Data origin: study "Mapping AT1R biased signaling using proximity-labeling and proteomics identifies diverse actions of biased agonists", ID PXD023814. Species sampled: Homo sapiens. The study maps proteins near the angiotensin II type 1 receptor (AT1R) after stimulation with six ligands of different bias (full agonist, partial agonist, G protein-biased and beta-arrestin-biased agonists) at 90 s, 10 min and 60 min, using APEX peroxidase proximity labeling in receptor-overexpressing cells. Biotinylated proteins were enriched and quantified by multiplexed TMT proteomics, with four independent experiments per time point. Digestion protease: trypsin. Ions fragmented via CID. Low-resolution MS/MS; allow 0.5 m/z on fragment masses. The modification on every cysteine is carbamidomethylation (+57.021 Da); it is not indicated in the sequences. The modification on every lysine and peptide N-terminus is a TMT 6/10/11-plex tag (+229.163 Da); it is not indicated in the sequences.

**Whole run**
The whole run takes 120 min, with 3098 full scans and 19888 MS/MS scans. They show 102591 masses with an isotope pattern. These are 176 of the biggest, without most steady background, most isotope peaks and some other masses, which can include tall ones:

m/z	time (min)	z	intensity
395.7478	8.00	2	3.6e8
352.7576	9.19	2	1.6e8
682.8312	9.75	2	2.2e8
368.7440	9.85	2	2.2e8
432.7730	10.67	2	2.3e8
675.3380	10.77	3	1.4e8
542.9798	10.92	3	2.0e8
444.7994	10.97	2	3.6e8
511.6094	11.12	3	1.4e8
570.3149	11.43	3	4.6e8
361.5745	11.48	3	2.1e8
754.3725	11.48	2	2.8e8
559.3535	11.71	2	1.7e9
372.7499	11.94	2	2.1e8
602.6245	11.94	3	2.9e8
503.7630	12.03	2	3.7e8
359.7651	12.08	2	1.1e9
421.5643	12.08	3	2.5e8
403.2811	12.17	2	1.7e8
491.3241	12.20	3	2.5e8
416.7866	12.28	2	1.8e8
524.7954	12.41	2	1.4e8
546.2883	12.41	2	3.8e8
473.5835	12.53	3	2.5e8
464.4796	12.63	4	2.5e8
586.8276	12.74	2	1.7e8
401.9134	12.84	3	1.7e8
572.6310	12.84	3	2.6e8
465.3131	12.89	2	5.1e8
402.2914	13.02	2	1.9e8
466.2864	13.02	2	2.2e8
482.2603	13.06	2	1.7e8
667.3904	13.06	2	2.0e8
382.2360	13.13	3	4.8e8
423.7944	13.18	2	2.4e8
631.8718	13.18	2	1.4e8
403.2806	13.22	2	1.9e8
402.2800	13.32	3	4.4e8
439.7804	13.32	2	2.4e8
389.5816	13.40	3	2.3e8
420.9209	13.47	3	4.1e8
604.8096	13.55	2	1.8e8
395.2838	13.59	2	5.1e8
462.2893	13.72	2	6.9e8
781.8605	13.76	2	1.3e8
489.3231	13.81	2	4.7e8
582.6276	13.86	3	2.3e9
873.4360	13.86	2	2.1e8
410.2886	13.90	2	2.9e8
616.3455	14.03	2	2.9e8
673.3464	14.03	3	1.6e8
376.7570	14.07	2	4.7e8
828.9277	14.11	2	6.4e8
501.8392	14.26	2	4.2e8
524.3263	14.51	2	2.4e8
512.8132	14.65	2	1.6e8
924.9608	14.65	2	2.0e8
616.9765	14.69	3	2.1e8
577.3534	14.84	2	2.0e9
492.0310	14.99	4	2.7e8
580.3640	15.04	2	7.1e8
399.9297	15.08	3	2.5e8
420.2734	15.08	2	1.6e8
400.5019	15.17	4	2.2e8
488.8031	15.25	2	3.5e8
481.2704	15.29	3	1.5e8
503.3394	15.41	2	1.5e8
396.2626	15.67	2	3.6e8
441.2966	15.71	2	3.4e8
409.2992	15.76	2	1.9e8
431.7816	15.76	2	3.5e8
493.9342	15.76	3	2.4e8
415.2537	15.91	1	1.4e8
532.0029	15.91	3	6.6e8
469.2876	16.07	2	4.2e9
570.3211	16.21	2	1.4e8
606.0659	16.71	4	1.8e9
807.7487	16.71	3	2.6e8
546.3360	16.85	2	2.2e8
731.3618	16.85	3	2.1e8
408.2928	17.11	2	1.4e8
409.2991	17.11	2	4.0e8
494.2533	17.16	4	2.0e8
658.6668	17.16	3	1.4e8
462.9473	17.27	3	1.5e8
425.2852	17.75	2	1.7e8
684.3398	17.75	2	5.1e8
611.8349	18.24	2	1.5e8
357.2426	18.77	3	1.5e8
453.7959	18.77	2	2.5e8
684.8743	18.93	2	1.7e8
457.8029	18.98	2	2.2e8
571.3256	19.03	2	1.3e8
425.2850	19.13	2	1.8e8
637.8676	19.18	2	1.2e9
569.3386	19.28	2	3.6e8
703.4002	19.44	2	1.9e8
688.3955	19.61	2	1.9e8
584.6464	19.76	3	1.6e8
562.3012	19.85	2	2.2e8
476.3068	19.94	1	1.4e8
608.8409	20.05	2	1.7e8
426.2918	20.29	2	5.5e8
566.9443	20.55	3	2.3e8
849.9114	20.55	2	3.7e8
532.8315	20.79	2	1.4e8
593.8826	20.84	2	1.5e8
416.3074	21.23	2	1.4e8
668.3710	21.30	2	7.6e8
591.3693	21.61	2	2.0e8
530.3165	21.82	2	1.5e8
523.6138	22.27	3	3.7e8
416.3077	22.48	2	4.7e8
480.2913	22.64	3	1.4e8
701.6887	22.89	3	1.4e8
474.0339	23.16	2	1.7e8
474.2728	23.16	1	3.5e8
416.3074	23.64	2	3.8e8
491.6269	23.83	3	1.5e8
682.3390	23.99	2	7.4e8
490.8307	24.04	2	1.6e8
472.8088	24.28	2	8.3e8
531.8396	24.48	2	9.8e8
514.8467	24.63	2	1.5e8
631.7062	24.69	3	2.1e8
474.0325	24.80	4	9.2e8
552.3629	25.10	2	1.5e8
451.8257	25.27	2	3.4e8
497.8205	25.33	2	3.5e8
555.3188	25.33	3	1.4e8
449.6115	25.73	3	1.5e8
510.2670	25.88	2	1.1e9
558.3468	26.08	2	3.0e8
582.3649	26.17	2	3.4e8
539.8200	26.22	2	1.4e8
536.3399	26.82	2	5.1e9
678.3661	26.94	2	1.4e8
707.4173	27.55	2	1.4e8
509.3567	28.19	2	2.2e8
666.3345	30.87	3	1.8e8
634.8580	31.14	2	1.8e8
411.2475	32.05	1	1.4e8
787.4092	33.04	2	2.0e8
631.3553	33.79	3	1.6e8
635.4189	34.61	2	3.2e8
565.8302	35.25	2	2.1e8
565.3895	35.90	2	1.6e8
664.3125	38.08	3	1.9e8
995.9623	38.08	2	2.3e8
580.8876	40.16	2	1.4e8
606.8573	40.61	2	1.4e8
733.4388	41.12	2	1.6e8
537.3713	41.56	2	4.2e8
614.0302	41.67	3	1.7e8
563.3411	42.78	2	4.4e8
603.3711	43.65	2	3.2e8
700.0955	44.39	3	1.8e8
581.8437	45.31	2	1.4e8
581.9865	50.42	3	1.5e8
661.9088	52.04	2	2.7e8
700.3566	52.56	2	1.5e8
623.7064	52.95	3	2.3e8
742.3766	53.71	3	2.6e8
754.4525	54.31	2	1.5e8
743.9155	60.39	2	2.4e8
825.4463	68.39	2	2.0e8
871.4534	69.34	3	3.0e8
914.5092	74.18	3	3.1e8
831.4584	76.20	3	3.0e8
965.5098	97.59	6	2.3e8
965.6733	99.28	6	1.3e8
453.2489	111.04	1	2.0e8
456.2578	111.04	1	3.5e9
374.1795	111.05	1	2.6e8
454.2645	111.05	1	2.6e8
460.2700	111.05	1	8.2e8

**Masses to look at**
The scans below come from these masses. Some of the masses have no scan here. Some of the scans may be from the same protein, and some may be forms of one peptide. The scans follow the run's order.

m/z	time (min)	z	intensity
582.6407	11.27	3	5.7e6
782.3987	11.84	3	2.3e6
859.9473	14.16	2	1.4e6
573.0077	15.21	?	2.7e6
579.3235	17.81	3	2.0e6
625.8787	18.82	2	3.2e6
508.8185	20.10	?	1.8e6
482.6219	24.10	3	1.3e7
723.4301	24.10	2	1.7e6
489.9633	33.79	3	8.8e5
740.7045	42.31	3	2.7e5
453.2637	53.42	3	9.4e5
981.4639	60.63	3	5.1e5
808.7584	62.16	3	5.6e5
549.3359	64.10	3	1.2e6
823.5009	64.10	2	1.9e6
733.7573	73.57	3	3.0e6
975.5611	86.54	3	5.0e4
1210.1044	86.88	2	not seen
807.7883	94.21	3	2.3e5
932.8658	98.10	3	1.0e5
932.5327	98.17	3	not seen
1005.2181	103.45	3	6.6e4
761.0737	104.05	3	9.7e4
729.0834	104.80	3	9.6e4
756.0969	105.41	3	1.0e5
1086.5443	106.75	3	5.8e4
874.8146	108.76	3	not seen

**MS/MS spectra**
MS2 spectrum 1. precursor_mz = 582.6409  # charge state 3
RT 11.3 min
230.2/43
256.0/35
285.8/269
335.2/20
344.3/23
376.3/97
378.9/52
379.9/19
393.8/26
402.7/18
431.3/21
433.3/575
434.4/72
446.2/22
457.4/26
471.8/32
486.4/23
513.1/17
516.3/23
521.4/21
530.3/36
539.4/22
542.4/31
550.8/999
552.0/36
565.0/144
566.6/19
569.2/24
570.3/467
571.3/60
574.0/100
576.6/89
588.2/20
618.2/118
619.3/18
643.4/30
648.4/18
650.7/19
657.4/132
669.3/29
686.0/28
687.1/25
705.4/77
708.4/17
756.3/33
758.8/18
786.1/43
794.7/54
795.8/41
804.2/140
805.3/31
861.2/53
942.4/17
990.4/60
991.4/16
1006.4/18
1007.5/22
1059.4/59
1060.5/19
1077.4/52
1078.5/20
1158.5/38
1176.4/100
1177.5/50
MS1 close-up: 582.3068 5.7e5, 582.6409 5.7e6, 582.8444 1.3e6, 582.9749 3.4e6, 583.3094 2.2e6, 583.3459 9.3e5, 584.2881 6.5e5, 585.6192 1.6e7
Peak labels: {"376.3": "y1", "433.3": "y2", "570.3": "y3", "285.8": "y3 2+", "669.3": "y4", "756.3": "y5", "521.4": "y8 2+", "565.0": "y9 2+", "446.2": "b2", "618.2": "b4", "705.4": "b5", "804.2": "b6", "861.2": "b7", "431.3": "b7 2+", "990.4": "b8", "1077.4": "b9", "539.4": "b9 2+", "1176.4": "b10", "657.4": "b11 2+", "686.0": "b12 2+", "393.8": "b6-H2O 2+", "1059.4": "b9-H2O", "1158.5": "b10-H2O", "576.6": "precursor-H2O 3+", "434.4": "y2 M+1", "571.3": "y3 M+1", "619.3": "b4 M+1", "805.3": "b6 M+1", "991.4": "b8 M+1", "1060.5": "b9-H2O M+1", "1078.5": "b9 M+1", "1177.5": "b10 M+1"}
Top hit: SEGDSVGESVHGK
Reliability: confident, 99%
Protein: Protein RER1 (RER1, O15258)

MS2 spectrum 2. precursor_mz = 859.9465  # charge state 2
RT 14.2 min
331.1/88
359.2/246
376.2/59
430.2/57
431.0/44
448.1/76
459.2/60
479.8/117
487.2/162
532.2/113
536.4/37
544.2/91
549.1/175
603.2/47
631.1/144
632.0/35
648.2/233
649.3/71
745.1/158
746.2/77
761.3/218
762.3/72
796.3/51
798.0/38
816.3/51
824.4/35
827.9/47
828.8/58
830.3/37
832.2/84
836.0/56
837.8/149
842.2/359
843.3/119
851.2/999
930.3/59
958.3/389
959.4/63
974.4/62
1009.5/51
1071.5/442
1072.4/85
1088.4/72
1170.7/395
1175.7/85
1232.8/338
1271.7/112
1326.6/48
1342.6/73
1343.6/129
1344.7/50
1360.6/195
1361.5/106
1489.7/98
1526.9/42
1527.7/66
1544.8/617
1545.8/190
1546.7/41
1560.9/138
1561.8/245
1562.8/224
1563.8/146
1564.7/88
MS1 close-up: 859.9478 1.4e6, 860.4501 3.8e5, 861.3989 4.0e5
Peak labels: {"448.1": "y4", "549.1": "y5", "648.2": "y6", "761.3": "y7", "974.4": "y9", "1088.4": "y10", "1175.7": "y11", "1232.8": "y12", "1360.6": "y13", "359.2": "b1", "487.2": "b2", "544.2": "b3", "745.1": "b5", "958.3": "b7", "1071.5": "b8", "1170.7": "b9", "1271.7": "b10", "1544.8": "b13", "430.2": "y4-H2O", "532.2": "y5-NH3", "1342.6": "y13-H2O", "1343.6": "y13-NH3", "842.2": "b6-NH3", "1526.9": "b13-H2O", "1527.7": "b13-NH3", "331.1": "a1", "459.2": "a2", "603.2": "a4", "930.3": "a7", "631.1": "b4 or y6-NH3", "851.2": "precursor-H2O 2+", "649.3": "y6 M+1", "746.2": "b5 M+1", "762.3": "y7 M+1", "843.3": "b6-NH3 M+1", "959.4": "b7 M+1", "1072.4": "b8 M+1", "1344.7": "y13-NH3 M+1", "1361.5": "y13 M+1", "1545.8": "b13 M+1"}
Top hit: EQGSNNVIVTSADR
Reliability: confident, 99%
Protein: Pecanex-like protein 3 (PCNX3, Q9H6A9)

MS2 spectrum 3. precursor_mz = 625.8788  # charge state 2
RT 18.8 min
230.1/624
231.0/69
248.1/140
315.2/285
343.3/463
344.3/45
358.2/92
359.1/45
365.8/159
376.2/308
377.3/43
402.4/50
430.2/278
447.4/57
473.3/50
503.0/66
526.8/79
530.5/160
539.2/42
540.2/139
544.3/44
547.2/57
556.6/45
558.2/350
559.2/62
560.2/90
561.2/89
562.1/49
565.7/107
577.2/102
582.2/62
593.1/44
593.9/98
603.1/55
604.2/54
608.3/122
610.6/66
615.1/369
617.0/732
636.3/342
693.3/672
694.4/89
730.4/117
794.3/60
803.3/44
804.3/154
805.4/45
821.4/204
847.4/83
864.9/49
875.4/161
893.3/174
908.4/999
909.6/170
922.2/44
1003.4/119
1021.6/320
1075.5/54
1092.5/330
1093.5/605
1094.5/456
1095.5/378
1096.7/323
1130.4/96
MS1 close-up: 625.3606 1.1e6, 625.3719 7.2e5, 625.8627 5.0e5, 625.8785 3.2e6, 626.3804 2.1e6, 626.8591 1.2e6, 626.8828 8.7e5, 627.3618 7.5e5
Peak labels: {"376.2": "y1", "539.2": "y2", "636.3": "y3", "693.3": "y4", "821.4": "y5", "908.4": "y6", "343.3": "b1", "430.2": "b2", "558.2": "b3", "875.4": "b6", "358.2": "y1-H2O", "803.3": "y5-H2O", "804.3": "y5-NH3", "540.2": "b3-H2O", "315.2": "a1", "847.4": "a6", "617.0": "precursor-H2O 2+", "377.3": "y1 M+1", "559.2": "b3 M+1", "694.4": "y4 M+1", "805.4": "y5-NH3 M+1", "909.6": "y6 M+1"}
Top hit: ISQGPYK
Reliability: probable, 90%
Protein: Transcription elongation factor SPT5 (SUPT5H, O00267)

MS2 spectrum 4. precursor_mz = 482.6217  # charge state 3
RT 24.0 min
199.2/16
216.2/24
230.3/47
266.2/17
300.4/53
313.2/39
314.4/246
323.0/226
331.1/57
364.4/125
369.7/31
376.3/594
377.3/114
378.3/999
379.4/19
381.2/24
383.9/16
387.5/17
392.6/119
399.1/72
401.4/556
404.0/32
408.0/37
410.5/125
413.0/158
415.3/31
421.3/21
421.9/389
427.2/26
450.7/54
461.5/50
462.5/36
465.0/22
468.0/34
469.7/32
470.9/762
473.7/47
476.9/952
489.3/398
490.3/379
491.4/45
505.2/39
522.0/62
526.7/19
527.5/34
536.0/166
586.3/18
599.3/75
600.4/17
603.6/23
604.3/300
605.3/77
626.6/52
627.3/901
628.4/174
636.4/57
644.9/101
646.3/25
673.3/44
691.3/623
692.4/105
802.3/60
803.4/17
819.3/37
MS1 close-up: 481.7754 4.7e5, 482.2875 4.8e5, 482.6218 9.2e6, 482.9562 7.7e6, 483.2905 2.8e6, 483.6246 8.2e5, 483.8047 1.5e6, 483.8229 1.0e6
Peak labels: {"376.3": "y1", "489.3": "y2", "604.3": "y3", "691.3": "y4", "819.3": "y5", "410.5": "y5 2+", "627.3": "b3", "314.4": "b3 2+", "378.3": "b4 2+", "421.9": "b5 2+", "536.0": "b7 2+", "599.3": "a3", "476.9": "precursor-H2O 3+", "605.3": "y3 M+1", "628.4": "b3 M+1", "692.4": "y4 M+1"}
Top hit: FIHQSDLK
Reliability: confident, 99%
Protein: Multidrug resistance-associated protein 1 (ABCC1, P33527)

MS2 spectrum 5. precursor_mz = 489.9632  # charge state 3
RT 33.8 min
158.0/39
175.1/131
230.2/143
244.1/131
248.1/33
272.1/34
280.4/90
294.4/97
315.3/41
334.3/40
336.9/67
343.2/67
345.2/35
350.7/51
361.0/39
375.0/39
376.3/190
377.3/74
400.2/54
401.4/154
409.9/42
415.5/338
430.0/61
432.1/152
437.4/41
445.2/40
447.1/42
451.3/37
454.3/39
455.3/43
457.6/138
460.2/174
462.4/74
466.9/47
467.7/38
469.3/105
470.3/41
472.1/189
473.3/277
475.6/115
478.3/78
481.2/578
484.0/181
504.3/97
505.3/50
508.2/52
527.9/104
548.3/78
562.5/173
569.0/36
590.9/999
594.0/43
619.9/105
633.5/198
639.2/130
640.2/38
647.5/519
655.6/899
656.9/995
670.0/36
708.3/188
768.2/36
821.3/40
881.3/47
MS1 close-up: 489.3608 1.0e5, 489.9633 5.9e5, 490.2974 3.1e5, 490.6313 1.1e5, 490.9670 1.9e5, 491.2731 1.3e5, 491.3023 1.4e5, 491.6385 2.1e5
Peak labels: {"175.1": "y1", "345.2": "y3", "508.2": "y4", "294.4": "b1 2+", "415.5": "b3 2+", "481.2": "b4 2+", "562.5": "b5 2+", "590.9": "b6 2+", "647.5": "b7 2+", "472.1": "b4-H2O 2+", "639.2": "y5 or b7-NH3 2+", "484.0": "precursor-H2O 3+"}
Top hit: KLEMYGIR
Reliability: confident, 99%
Protein: FERM, ARHGEF and pleckstrin domain-containing protein 2 (FARP2, O94887)

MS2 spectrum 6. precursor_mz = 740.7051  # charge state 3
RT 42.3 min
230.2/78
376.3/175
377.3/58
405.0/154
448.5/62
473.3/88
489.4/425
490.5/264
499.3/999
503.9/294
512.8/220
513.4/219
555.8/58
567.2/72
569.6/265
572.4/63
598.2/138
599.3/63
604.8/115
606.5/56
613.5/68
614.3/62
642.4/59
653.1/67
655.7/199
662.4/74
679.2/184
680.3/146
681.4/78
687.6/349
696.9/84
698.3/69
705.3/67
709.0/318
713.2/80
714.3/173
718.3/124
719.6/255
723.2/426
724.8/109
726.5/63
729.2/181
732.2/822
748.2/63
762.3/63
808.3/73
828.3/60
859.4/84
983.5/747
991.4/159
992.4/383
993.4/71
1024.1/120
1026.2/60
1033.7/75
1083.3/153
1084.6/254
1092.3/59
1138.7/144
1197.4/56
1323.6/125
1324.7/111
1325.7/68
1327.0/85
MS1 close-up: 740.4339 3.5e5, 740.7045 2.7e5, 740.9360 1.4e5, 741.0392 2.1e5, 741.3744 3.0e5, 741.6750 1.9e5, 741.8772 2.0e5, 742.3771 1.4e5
Peak labels: {"748.2": "y6", "1026.2": "y8", "1083.3": "y9", "567.2": "b3", "808.3": "b5", "405.0": "b5 2+", "512.8": "b7 2+", "569.6": "b8 2+", "598.2": "b9 2+", "655.7": "b10 2+", "859.4": "b13 2+", "662.4": "b4-H2O", "503.9": "y4 or b7-H2O 2+"}
Top hit: SHLLQSEIGDYDETLDR
Reliability: confident, 99%
Protein: FERM, ARHGEF and pleckstrin domain-containing protein 2 (FARP2, O94887)

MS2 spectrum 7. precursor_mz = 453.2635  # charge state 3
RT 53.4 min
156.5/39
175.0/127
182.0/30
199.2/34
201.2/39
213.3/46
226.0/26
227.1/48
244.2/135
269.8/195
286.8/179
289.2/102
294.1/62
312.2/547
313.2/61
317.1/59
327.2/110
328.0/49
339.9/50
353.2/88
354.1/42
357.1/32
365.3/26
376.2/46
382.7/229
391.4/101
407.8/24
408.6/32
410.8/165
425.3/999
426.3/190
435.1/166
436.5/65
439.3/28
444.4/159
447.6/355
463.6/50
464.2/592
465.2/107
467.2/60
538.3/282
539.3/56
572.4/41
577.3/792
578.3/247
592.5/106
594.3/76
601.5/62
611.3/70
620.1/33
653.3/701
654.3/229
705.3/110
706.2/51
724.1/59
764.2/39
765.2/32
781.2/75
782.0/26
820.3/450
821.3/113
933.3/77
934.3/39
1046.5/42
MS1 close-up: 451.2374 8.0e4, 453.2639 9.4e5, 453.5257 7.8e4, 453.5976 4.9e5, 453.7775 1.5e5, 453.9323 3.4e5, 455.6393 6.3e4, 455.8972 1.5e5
Peak labels: {"175.0": "y1", "312.2": "y2", "156.5": "y2 2+", "425.3": "y3", "538.3": "y4", "269.8": "y4 2+", "653.3": "y5", "327.2": "y5 2+", "391.4": "y6 2+", "317.1": "b1", "464.2": "b2", "577.3": "b3", "705.3": "b4", "353.2": "b4 2+", "820.3": "b5", "410.8": "b5 2+", "933.3": "b6", "467.2": "b6 2+", "1046.5": "b7", "592.5": "b8 2+", "294.1": "y2-H2O", "289.2": "a1 or b3 2+", "382.7": "y6-NH3 2+ or y6-H2O 2+", "426.3": "y3 M+1", "465.2": "b2 M+1", "539.3": "y4 M+1", "578.3": "b3 M+1", "654.3": "y5 M+1", "706.2": "b4 M+1", "821.3": "b5 M+1", "934.3": "b6 M+1"}
Top hit: SFLQDLIHR
Reliability: confident, 99%
Protein: Metal cation symporter ZIP14 (SLC39A14, Q15043)

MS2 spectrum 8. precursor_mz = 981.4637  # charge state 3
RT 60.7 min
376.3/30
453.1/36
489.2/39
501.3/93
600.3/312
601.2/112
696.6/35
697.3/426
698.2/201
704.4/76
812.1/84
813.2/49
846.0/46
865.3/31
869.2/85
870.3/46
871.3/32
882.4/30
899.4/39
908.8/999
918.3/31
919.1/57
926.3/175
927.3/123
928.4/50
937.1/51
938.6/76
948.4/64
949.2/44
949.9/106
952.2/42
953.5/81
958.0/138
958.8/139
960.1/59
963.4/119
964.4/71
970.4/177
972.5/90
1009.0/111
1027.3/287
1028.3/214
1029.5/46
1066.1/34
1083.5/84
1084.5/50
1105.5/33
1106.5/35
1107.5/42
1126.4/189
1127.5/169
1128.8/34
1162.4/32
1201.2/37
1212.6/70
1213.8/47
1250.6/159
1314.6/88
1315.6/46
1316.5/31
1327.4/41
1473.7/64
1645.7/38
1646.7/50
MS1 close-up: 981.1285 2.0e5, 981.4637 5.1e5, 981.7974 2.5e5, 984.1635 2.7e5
Peak labels: {"453.1": "y3", "812.1": "y6", "869.2": "y7", "926.3": "y8", "1027.3": "y9", "1126.4": "y10", "865.3": "y15 2+", "501.3": "b3", "600.3": "b4", "970.4": "b8", "1083.5": "b9", "1212.6": "b10", "908.8": "b15 2+", "958.0": "b16 2+", "1009.0": "b17 2+", "953.5": "b8-NH3", "899.4": "b15-H2O 2+", "697.3": "y5 or b5", "601.2": "b4 M+1", "813.2": "y6 M+1", "870.3": "y7 M+1", "927.3": "y8 M+1", "1028.3": "y9 M+1", "1084.5": "b9 M+1", "1127.5": "y10 M+1"}
Top hit: AAEVPSSVIEDCDNVVTGGDPFYDR picked at isotope +1
Reliability: confident, 98%
Protein: Kinesin-like protein KIF1A (KIF1A, Q12756)

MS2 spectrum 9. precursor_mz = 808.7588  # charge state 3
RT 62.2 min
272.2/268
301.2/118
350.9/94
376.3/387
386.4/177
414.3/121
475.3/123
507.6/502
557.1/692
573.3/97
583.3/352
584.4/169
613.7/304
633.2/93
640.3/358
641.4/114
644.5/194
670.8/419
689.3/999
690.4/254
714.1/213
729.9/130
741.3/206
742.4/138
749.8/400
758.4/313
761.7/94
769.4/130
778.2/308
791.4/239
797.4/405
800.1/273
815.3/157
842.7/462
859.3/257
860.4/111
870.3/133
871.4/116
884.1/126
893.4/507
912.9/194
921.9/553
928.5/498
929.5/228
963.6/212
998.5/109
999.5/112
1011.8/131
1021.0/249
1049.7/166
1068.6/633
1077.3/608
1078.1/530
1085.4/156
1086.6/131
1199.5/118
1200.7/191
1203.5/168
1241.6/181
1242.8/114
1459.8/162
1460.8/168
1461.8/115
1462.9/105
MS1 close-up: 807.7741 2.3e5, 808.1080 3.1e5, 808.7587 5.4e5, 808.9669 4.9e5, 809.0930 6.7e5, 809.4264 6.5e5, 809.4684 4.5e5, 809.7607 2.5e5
Peak labels: {"272.2": "y2", "583.3": "y5", "640.3": "y6", "741.3": "y7", "870.3": "y8", "998.5": "y9", "1085.4": "y10", "1199.5": "y11", "301.2": "b1", "350.9": "b4 2+", "386.4": "b5 2+", "507.6": "b7 2+", "557.1": "b8 2+", "613.7": "b9 2+", "670.8": "b10 2+", "714.1": "b11 2+", "778.2": "b12 2+", "842.7": "b13 2+", "893.4": "b14 2+", "921.9": "b15 2+", "1021.0": "b17 2+", "1077.3": "b18 2+", "414.3": "b2-H2O", "884.1": "b14-H2O 2+", "584.4": "y5 M+1", "641.4": "y6 M+1", "1086.6": "y10 M+1"}
Top hit: AMMHALEVLNSQETGPTLPR
Reliability: confident, 99%
Protein: Protein enabled homolog (ENAH, Q8N8S7)

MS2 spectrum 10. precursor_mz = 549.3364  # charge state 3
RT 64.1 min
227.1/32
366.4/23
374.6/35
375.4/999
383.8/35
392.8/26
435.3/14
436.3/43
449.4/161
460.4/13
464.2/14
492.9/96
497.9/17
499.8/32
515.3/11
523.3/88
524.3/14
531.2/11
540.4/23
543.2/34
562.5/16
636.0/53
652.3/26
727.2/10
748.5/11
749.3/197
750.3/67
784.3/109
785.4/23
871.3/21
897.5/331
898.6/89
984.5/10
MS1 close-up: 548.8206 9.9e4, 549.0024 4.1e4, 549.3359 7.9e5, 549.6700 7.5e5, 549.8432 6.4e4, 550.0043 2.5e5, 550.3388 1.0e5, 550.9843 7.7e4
Peak labels: {"523.3": "y2", "652.3": "y3", "749.3": "y4", "375.4": "y4 2+", "784.3": "b6", "392.8": "b6 2+", "897.5": "b7", "449.4": "b7 2+", "636.0": "b10 2+", "383.8": "b6-H2O 2+", "524.3": "y2 M+1", "750.3": "y4 M+1", "785.4": "b6 M+1", "898.6": "b7 M+1"}
Top hit: TLVPSGLPEFK
Reliability: confident, 99%
Protein: FERM, ARHGEF and pleckstrin domain-containing protein 2 (FARP2, O94887)

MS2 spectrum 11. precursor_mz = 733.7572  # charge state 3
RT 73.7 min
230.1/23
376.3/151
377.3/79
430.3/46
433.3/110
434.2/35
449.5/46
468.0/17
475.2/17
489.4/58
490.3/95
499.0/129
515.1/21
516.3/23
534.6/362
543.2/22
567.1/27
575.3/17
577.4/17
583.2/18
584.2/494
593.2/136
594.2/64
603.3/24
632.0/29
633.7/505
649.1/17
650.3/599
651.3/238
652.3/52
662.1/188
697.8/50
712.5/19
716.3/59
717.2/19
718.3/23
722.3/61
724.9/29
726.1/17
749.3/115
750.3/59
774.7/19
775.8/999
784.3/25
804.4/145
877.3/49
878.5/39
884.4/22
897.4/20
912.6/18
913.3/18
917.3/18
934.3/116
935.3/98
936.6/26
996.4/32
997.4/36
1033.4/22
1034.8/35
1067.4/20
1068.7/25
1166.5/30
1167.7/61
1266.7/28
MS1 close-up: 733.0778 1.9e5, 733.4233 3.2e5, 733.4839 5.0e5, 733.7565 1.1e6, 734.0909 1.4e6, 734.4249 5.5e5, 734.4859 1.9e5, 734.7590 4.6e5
Peak labels: {"376.3": "y1", "433.3": "y2", "593.2": "y3", "650.3": "y4", "749.3": "y5", "877.3": "y6", "934.3": "y7", "1033.4": "y8", "567.1": "y9 2+", "430.3": "b2", "784.3": "b6", "897.4": "b7", "996.4": "b8", "499.0": "b8 2+", "1067.4": "b9", "534.6": "b9 2+", "1166.5": "b10", "584.2": "b10 2+", "633.7": "b11 2+", "662.1": "b12 2+", "775.8": "b14 2+", "804.4": "b15 2+", "434.2": "y2 M+1", "594.2": "y3 M+1", "651.3": "y4 M+1", "750.3": "y5 M+1"}
Top hit: SIPEGALVAVVGQVGCGK
Reliability: confident, 99%
Protein: Multidrug resistance-associated protein 1 (ABCC1, P33527)

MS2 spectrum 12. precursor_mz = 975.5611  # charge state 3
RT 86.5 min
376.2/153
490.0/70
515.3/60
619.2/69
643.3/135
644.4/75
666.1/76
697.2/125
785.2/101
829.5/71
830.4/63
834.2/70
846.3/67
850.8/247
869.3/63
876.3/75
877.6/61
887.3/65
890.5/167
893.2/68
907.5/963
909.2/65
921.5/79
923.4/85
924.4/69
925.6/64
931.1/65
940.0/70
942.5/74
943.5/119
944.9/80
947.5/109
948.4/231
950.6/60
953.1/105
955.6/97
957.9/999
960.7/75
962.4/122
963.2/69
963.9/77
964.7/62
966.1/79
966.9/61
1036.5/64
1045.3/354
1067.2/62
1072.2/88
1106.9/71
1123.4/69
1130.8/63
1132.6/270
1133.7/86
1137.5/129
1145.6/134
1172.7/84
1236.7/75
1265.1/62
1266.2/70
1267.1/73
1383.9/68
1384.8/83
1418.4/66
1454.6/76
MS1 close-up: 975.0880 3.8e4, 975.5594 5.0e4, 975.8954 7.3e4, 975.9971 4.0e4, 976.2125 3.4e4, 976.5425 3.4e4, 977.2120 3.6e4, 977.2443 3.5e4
Peak labels: {"376.2": "y1", "947.5": "y6", "1145.6": "y8", "944.9": "y13 2+", "923.4": "b7", "1036.5": "b8", "1137.5": "b9", "890.5": "b13 2+"}
Top hit: SFAMSAVITEGVKPTLSELEK
Reliability: probable, 90%
Protein: Transcription elongation factor SPT5 (SUPT5H, O00267)

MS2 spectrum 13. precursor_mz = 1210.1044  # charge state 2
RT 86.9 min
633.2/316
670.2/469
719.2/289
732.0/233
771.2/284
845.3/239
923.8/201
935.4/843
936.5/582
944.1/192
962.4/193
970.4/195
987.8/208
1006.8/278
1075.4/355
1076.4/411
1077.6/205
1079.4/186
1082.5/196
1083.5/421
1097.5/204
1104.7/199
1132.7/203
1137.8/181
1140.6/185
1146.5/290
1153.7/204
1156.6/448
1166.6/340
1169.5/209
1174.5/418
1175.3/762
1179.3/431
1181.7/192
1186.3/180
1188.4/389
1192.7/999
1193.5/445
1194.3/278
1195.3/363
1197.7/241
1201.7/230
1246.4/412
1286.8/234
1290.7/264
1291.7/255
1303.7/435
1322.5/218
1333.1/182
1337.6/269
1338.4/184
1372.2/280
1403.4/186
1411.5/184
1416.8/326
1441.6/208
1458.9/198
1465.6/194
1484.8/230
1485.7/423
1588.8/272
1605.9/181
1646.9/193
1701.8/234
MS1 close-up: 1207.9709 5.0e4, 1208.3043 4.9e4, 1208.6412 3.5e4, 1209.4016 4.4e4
Peak labels: {"935.4": "y7", "1082.5": "y8", "719.2": "b4", "1075.4": "b7", "1174.5": "b8", "1337.6": "b9", "1484.8": "b10", "1441.6": "y11-NH3", "936.5": "y7 M+1", "1338.4": "b9 M+1"}
Top hit: TMEQLENVYFPWVSQYR
Reliability: probable, 90%
Protein: Exocyst complex component 6 (EXOC6, Q8TAG9)

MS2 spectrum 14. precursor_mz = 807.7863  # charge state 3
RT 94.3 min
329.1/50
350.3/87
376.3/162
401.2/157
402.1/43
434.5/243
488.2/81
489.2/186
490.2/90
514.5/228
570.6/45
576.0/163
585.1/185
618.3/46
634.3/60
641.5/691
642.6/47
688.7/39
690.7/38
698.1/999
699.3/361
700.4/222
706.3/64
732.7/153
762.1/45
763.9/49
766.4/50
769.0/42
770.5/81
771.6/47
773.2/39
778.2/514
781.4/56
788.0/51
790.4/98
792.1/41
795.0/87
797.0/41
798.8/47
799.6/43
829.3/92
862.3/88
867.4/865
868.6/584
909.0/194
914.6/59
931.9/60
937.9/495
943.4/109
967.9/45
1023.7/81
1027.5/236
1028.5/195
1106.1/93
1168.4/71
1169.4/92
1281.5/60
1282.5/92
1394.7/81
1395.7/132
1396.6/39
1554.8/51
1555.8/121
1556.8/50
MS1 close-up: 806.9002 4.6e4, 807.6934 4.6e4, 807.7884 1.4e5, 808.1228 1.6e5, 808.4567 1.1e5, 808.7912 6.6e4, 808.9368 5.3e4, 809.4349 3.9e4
Peak labels: {"376.3": "y1", "489.2": "y2", "350.3": "y4 2+", "770.5": "y5", "867.4": "y6", "434.5": "y6 2+", "1027.5": "y7", "514.5": "y7 2+", "1168.4": "b8", "585.1": "b8 2+", "1281.5": "b9", "641.5": "b9 2+", "1394.7": "b10", "698.1": "b10 2+", "1554.8": "b11", "778.2": "b11 2+", "862.3": "b13 2+", "1023.7": "b16 2+", "576.0": "b8-H2O 2+", "688.7": "b10-H2O 2+", "771.6": "y5 M+1", "868.6": "y6 M+1", "1028.5": "y7 M+1"}
Top hit: PFSVEDTYLLCPAPILK
Reliability: confident, 99%
Protein: Anthrax toxin receptor 1 (ANTXR1, Q9H6X2)

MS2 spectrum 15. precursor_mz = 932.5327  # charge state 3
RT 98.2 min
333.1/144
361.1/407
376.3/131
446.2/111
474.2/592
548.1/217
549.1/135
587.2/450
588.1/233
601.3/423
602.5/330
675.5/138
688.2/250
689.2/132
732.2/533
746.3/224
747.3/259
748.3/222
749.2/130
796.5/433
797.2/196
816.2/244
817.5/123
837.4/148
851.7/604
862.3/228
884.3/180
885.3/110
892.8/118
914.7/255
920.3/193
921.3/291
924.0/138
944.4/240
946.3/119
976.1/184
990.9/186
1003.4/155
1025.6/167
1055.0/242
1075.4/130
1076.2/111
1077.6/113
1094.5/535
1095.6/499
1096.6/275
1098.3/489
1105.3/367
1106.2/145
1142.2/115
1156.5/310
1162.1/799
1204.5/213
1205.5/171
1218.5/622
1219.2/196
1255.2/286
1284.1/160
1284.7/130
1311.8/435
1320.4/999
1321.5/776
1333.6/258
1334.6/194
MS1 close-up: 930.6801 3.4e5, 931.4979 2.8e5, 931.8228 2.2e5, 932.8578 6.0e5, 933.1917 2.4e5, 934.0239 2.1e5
Peak labels: {"601.3": "y5", "884.3": "y8", "1094.5": "y10", "675.5": "y12 2+", "732.2": "y13 2+", "796.5": "y14 2+", "990.9": "y17 2+", "1055.0": "y18 2+", "1105.3": "y19 2+", "1162.1": "y20 2+", "1218.5": "y21 2+", "361.1": "b1", "474.2": "b2", "587.2": "b3", "688.2": "b4", "816.2": "b5", "944.4": "b6", "1075.4": "b7", "1204.5": "b8", "1333.6": "b9", "851.7": "b12 2+", "1098.3": "b17 2+", "1077.6": "y10-NH3", "976.1": "b15-H2O 2+", "333.1": "a1", "446.2": "a2", "588.1": "b3 M+1", "689.2": "b4 M+1", "885.3": "y8 M+1", "1076.2": "b7 M+1", "1205.5": "b8 M+1", "1334.6": "b9 M+1"}
Top hit: MIITQQMEEIVRPLGPESLLLR
Reliability: confident, 99%
Protein: Phospholipid-transporting ATPase IF (ATP11B, Q9Y2G3)

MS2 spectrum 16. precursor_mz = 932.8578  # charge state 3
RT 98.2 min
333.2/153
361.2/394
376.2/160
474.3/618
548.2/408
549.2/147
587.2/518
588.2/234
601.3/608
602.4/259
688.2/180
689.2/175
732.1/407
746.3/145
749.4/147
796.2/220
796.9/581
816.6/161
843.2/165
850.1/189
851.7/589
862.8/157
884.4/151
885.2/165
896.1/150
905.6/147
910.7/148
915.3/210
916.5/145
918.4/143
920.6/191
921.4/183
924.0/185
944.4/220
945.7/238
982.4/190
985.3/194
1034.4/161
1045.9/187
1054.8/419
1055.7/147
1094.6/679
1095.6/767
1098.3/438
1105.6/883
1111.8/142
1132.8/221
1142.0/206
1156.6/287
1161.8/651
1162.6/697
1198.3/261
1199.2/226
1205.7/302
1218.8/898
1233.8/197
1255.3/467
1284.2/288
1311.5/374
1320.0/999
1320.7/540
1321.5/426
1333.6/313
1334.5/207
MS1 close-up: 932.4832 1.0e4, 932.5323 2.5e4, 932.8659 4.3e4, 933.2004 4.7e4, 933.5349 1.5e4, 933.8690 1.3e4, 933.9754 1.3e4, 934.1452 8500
Compared with scan 15, this peptide measures about 0.98 Da heavier. The peaks in common include that scan's y8, y10, y13 2+, y14 2+, y18 2+, y19 2+, y20 2+ and y21 2+.
Peak labels: {"601.3": "y5", "884.4": "y8", "1094.6": "y10", "732.1": "y13 2+", "796.9": "y14 2+", "1054.8": "y18 2+", "1105.6": "y19 2+", "1162.6": "y20 2+", "1218.8": "y21 2+", "361.2": "b1", "474.3": "b2", "587.2": "b3", "851.7": "b12 2+", "1034.4": "b16 2+", "1098.3": "b17 2+", "1142.0": "b18 2+", "1255.3": "b20 2+", "1311.5": "b21 2+", "333.2": "a1", "588.2": "b3 M+1", "602.4": "y5 M+1"}
Top hit: MIITQQ[Deamidated]MEEIVRPLGPESLLLR
Reliability: possible, 60%
Could also be: MIITQ[Deamidated]QMEEIVRPLGPESLLLR [unlikely, 25%]; something else [unlikely, 15%]
The site of the modification is ambiguous.
Protein: Phospholipid-transporting ATPase IF (ATP11B, Q9Y2G3)

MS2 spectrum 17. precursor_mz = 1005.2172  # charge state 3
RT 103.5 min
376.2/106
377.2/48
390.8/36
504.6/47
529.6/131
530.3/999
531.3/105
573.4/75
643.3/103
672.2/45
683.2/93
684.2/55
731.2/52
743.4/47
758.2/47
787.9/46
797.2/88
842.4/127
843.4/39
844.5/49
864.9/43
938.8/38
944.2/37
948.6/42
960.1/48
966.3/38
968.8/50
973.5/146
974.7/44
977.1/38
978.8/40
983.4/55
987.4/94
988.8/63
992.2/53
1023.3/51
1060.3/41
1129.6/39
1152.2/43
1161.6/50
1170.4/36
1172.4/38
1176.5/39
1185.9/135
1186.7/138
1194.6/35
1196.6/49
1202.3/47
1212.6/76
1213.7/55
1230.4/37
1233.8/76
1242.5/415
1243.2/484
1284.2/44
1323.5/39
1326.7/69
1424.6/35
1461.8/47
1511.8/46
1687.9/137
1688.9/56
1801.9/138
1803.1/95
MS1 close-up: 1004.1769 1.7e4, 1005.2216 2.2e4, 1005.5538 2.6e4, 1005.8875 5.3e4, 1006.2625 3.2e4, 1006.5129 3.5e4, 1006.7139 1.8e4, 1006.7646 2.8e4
Peak labels: {"376.2": "y1", "530.3": "y3", "643.3": "y4", "1212.6": "y9", "1326.7": "y10", "573.4": "b3", "672.2": "b4", "743.4": "b5", "842.4": "b6", "973.5": "b7", "1161.6": "b9", "1461.8": "b12", "787.9": "b13 2+", "1687.9": "b14", "844.5": "b14 2+", "1801.9": "b15", "1129.6": "b19 2+", "1185.9": "b20 2+", "1242.5": "b21 2+", "1194.6": "y9-H2O", "1233.8": "b21-H2O 2+", "531.3": "y3 M+1", "843.4": "b6 M+1", "1213.7": "y9 M+1", "1688.9": "b14 M+1", "1803.1": "b15 M+1"}
Top hit: FPVVAVMSTGNELLNPEDDLLPGK
Reliability: confident, 99%
Protein: Gephyrin (GPHN, Q9NQX3)

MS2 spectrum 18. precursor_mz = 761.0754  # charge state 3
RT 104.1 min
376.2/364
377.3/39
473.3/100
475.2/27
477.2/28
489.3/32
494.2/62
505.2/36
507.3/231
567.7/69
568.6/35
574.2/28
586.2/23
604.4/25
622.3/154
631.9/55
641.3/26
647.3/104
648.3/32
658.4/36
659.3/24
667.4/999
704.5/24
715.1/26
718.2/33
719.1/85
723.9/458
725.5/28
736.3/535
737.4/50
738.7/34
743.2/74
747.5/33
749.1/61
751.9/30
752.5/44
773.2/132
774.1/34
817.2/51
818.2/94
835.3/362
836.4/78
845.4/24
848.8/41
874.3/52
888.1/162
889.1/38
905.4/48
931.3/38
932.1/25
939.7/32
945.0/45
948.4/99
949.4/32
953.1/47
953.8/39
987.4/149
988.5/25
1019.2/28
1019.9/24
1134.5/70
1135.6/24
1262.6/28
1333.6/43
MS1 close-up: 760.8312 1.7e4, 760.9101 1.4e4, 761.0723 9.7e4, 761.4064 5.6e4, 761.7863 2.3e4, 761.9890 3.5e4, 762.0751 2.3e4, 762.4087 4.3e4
Peak labels: {"376.2": "y1", "507.3": "y2", "622.3": "y3", "736.3": "y4", "835.3": "y5", "948.4": "y6", "574.2": "y8 2+", "704.5": "y10 2+", "818.2": "y13 2+", "647.3": "b4", "874.3": "b7", "987.4": "b8", "494.2": "b8 2+", "1134.5": "b9", "567.7": "b9 2+", "1262.6": "b10", "631.9": "b10 2+", "1333.6": "b11", "667.4": "b11 2+", "723.9": "b12 2+", "773.2": "b13 2+", "888.1": "b15 2+", "604.4": "y3-H2O", "377.3": "y1 M+1", "648.3": "b4 M+1", "737.4": "y4 M+1", "836.4": "y5 M+1", "949.4": "y6 M+1", "988.5": "b8 M+1", "1135.6": "b9 M+1"}
Top hit: ECGALGGLFQAIVNDMK
Reliability: confident, 99%
Protein: Protein MTSS 2 (MTSS2, Q765P7)

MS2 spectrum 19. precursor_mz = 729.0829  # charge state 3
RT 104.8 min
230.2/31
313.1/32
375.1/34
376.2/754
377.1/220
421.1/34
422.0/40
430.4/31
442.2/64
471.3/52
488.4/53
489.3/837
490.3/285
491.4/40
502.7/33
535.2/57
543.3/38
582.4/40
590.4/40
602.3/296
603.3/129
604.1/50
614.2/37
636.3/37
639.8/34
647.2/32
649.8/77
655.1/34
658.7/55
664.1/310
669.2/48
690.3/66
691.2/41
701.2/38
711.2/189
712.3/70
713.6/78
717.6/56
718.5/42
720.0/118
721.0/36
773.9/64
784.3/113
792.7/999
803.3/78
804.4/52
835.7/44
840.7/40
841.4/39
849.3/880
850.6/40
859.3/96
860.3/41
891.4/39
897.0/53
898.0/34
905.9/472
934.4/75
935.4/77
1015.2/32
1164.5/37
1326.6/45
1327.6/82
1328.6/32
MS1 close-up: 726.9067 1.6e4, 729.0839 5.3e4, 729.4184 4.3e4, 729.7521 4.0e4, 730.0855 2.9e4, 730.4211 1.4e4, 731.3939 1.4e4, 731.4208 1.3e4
Peak labels: {"376.2": "y1", "489.3": "y2", "602.3": "y3", "859.3": "y5", "442.2": "b2", "543.3": "b3", "690.3": "b4", "803.3": "b5", "934.4": "b6", "1326.6": "b9", "664.1": "b9 2+", "792.7": "b11 2+", "849.3": "b12 2+", "905.9": "b13 2+", "471.3": "y2-H2O", "841.4": "y5-H2O", "377.1": "y1 M+1", "490.3": "y2 M+1", "603.3": "y3 M+1", "804.4": "b5 M+1", "860.3": "y5 M+1"}
Top hit: LVTFLMDNYQEILK
Reliability: confident, 99%
Protein: DEP domain-containing protein 1B (DEPDC1B, Q8WUY9)

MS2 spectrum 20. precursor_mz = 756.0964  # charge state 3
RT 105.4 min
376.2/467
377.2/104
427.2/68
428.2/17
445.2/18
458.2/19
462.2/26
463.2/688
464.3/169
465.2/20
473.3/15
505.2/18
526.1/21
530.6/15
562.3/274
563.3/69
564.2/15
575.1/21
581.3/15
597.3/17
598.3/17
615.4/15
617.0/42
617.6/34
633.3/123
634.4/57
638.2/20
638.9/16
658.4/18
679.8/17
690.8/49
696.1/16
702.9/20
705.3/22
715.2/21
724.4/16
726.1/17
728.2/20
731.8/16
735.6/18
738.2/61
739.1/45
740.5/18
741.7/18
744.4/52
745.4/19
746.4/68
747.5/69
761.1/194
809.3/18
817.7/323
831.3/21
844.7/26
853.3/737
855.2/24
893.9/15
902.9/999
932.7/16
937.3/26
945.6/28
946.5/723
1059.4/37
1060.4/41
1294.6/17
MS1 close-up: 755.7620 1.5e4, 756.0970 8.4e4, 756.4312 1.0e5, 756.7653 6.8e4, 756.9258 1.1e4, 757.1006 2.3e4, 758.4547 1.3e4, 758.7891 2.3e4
Peak labels: {"376.2": "y1", "463.2": "y2", "562.3": "y3", "633.3": "y4", "746.4": "y5", "831.3": "b5", "1059.4": "b7", "761.1": "b11 2+", "817.7": "b12 2+", "853.3": "b13 2+", "902.9": "b14 2+", "638.2": "b9-H2O 2+", "377.2": "y1 M+1", "464.3": "y2 M+1", "563.3": "y3 M+1", "634.4": "y4 M+1"}
Top hit: IDPFEDLSFNLLAVSK
Reliability: confident, 99%
Protein: Synaptojanin-1 (SYNJ1, O43426)

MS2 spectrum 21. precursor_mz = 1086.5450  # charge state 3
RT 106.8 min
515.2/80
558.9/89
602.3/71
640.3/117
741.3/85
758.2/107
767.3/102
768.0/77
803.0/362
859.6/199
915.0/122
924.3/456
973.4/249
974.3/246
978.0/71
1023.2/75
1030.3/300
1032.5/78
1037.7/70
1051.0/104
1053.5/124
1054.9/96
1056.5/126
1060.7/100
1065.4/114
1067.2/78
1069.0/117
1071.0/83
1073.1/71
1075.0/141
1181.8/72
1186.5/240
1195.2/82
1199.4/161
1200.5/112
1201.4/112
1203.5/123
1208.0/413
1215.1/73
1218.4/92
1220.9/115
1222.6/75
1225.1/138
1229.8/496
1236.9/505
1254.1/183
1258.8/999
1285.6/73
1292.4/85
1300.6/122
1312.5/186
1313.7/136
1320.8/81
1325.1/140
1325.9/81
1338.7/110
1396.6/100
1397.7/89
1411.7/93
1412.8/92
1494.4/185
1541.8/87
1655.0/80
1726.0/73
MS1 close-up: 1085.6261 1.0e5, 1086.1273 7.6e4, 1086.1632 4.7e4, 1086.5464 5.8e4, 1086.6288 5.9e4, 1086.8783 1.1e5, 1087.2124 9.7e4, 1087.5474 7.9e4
Compared with scan 9, the neutral mass is about 833.36 Da heavier. The peaks in common include scan 9's y6 and y11. Shifted by that mass, divided by the ion's charge: that scan's b4 2+ to 767.3 (b12 2+ here), b5 2+ to 803.0 (b13 2+ here), b7 2+ to 924.3 (b15 2+ here), b8 2+ to 973.4 (b16 2+ here), b9 2+ to 1030.3 (b17 2+ here).
Peak labels: {"640.3": "y6", "1199.4": "y11", "1312.5": "y12", "1411.7": "y13", "758.2": "b5", "1396.6": "b11", "767.3": "b12 2+", "803.0": "b13 2+", "859.6": "b14 2+", "924.3": "b15 2+", "973.4": "b16 2+", "1030.3": "b17 2+", "1258.8": "b21 2+", "915.0": "b15-H2O 2+", "741.3": "y7 or b5-NH3", "1300.6": "y24 2+ or b22-H2O 2+", "1200.5": "y11 M+1", "1397.7": "b11 M+1", "1412.8": "y13 M+1"}
Top hit: EDANVFASAMMHALEVLNSQETGPTLPR
Reliability: probable, 90%
Protein: Protein enabled homolog (ENAH, Q8N8S7)

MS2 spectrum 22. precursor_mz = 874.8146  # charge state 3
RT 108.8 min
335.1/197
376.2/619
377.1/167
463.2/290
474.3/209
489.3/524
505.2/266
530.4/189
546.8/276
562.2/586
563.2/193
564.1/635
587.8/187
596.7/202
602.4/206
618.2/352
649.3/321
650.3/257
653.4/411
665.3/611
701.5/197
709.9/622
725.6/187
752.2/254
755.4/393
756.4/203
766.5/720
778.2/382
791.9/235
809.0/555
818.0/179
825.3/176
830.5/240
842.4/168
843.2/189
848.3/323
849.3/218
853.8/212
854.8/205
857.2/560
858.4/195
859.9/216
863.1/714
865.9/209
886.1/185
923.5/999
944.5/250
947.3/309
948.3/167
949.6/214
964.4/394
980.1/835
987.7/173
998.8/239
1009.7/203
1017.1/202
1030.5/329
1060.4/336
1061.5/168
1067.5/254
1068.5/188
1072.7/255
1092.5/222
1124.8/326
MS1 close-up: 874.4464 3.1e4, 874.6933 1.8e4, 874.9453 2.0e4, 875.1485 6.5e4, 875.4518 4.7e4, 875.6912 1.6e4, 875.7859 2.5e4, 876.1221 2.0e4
Peak labels: {"376.2": "y1", "489.3": "y2", "618.2": "y3", "755.4": "y4", "725.6": "y10 2+", "848.3": "b5", "947.3": "b6", "1060.4": "b7", "1067.5": "b16 2+", "859.9": "b13-H2O 2+", "377.1": "y1 M+1", "756.4": "y4 M+1", "849.3": "b5 M+1", "948.3": "b6 M+1", "1061.5": "b7 M+1"}
Top hit: VEENFVILFSDLTMHELK
Reliability: confident, 99%
Protein: Transcription elongation factor SPT5 (SUPT5H, O00267)

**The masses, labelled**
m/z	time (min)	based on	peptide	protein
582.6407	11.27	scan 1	SEGDSVGESVHGK	RER1
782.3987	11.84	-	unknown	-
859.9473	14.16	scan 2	EQGSNNVIVTSADR	PCNX3
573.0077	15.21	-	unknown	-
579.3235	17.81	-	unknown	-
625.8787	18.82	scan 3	ISQGPYK	SUPT5H
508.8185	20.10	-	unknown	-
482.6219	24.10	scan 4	FIHQSDLK	ABCC1
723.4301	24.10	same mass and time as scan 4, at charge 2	FIHQSDLK	ABCC1
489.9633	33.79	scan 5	KLEMYGIR	FARP2
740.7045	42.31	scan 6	SHLLQSEIGDYDETLDR	FARP2
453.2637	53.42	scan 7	SFLQDLIHR	SLC39A14
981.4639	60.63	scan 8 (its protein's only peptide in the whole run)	AAEVPSSVIEDCDNVVTGGDPFYDR picked at isotope +1	KIF1A (rests on one peptide)
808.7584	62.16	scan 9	AMMHALEVLNSQETGPTLPR	ENAH
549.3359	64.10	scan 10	TLVPSGLPEFK	FARP2
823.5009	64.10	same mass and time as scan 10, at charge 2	TLVPSGLPEFK	FARP2
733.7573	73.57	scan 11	SIPEGALVAVVGQVGCGK	ABCC1
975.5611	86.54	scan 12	SFAMSAVITEGVKPTLSELEK	SUPT5H
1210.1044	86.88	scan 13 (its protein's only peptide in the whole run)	TMEQLENVYFPWVSQYR	EXOC6 (rests on one peptide)
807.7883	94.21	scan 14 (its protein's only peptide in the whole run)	PFSVEDTYLLCPAPILK	ANTXR1 (rests on one peptide)
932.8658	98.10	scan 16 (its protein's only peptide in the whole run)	MIITQQ[Deamidated]MEEIVRPLGPESLLLR (site uncertain)	ATP11B (rests on one peptide)
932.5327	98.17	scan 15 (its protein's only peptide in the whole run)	MIITQQMEEIVRPLGPESLLLR	ATP11B (rests on one peptide)
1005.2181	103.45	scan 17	FPVVAVMSTGNELLNPEDDLLPGK	GPHN
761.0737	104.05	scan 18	ECGALGGLFQAIVNDMK	MTSS2
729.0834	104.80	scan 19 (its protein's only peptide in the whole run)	LVTFLMDNYQEILK	DEPDC1B (rests on one peptide)
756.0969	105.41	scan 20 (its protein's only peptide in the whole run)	IDPFEDLSFNLLAVSK	SYNJ1 (rests on one peptide)
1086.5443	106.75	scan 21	EDANVFASAMMHALEVLNSQETGPTLPR	ENAH
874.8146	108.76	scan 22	VEENFVILFSDLTMHELK	SUPT5H

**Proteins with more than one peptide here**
- Scans 3, 12 and 22: 3 peptides of Transcription elongation factor SPT5 (SUPT5H, O00267). These scans cover residues 375-395, 495-512 and 712-718 of its 1087 residues.
- Scans 4 and 11: 2 peptides of Multidrug resistance-associated protein 1 (ABCC1, P33527). These scans cover residues 667-684 and 1174-1181 of its 1531 residues.
- Scans 5, 6 and 10: 3 peptides of FERM, ARHGEF and pleckstrin domain-containing protein 2 (FARP2, O94887). These scans cover residues 165-181, 225-232 and 413-423 of its 1054 residues.
- Scans 9 and 21: 2 peptides of Protein enabled homolog (ENAH, Q8N8S7). These scans cover residues 95-122 of its 591 residues.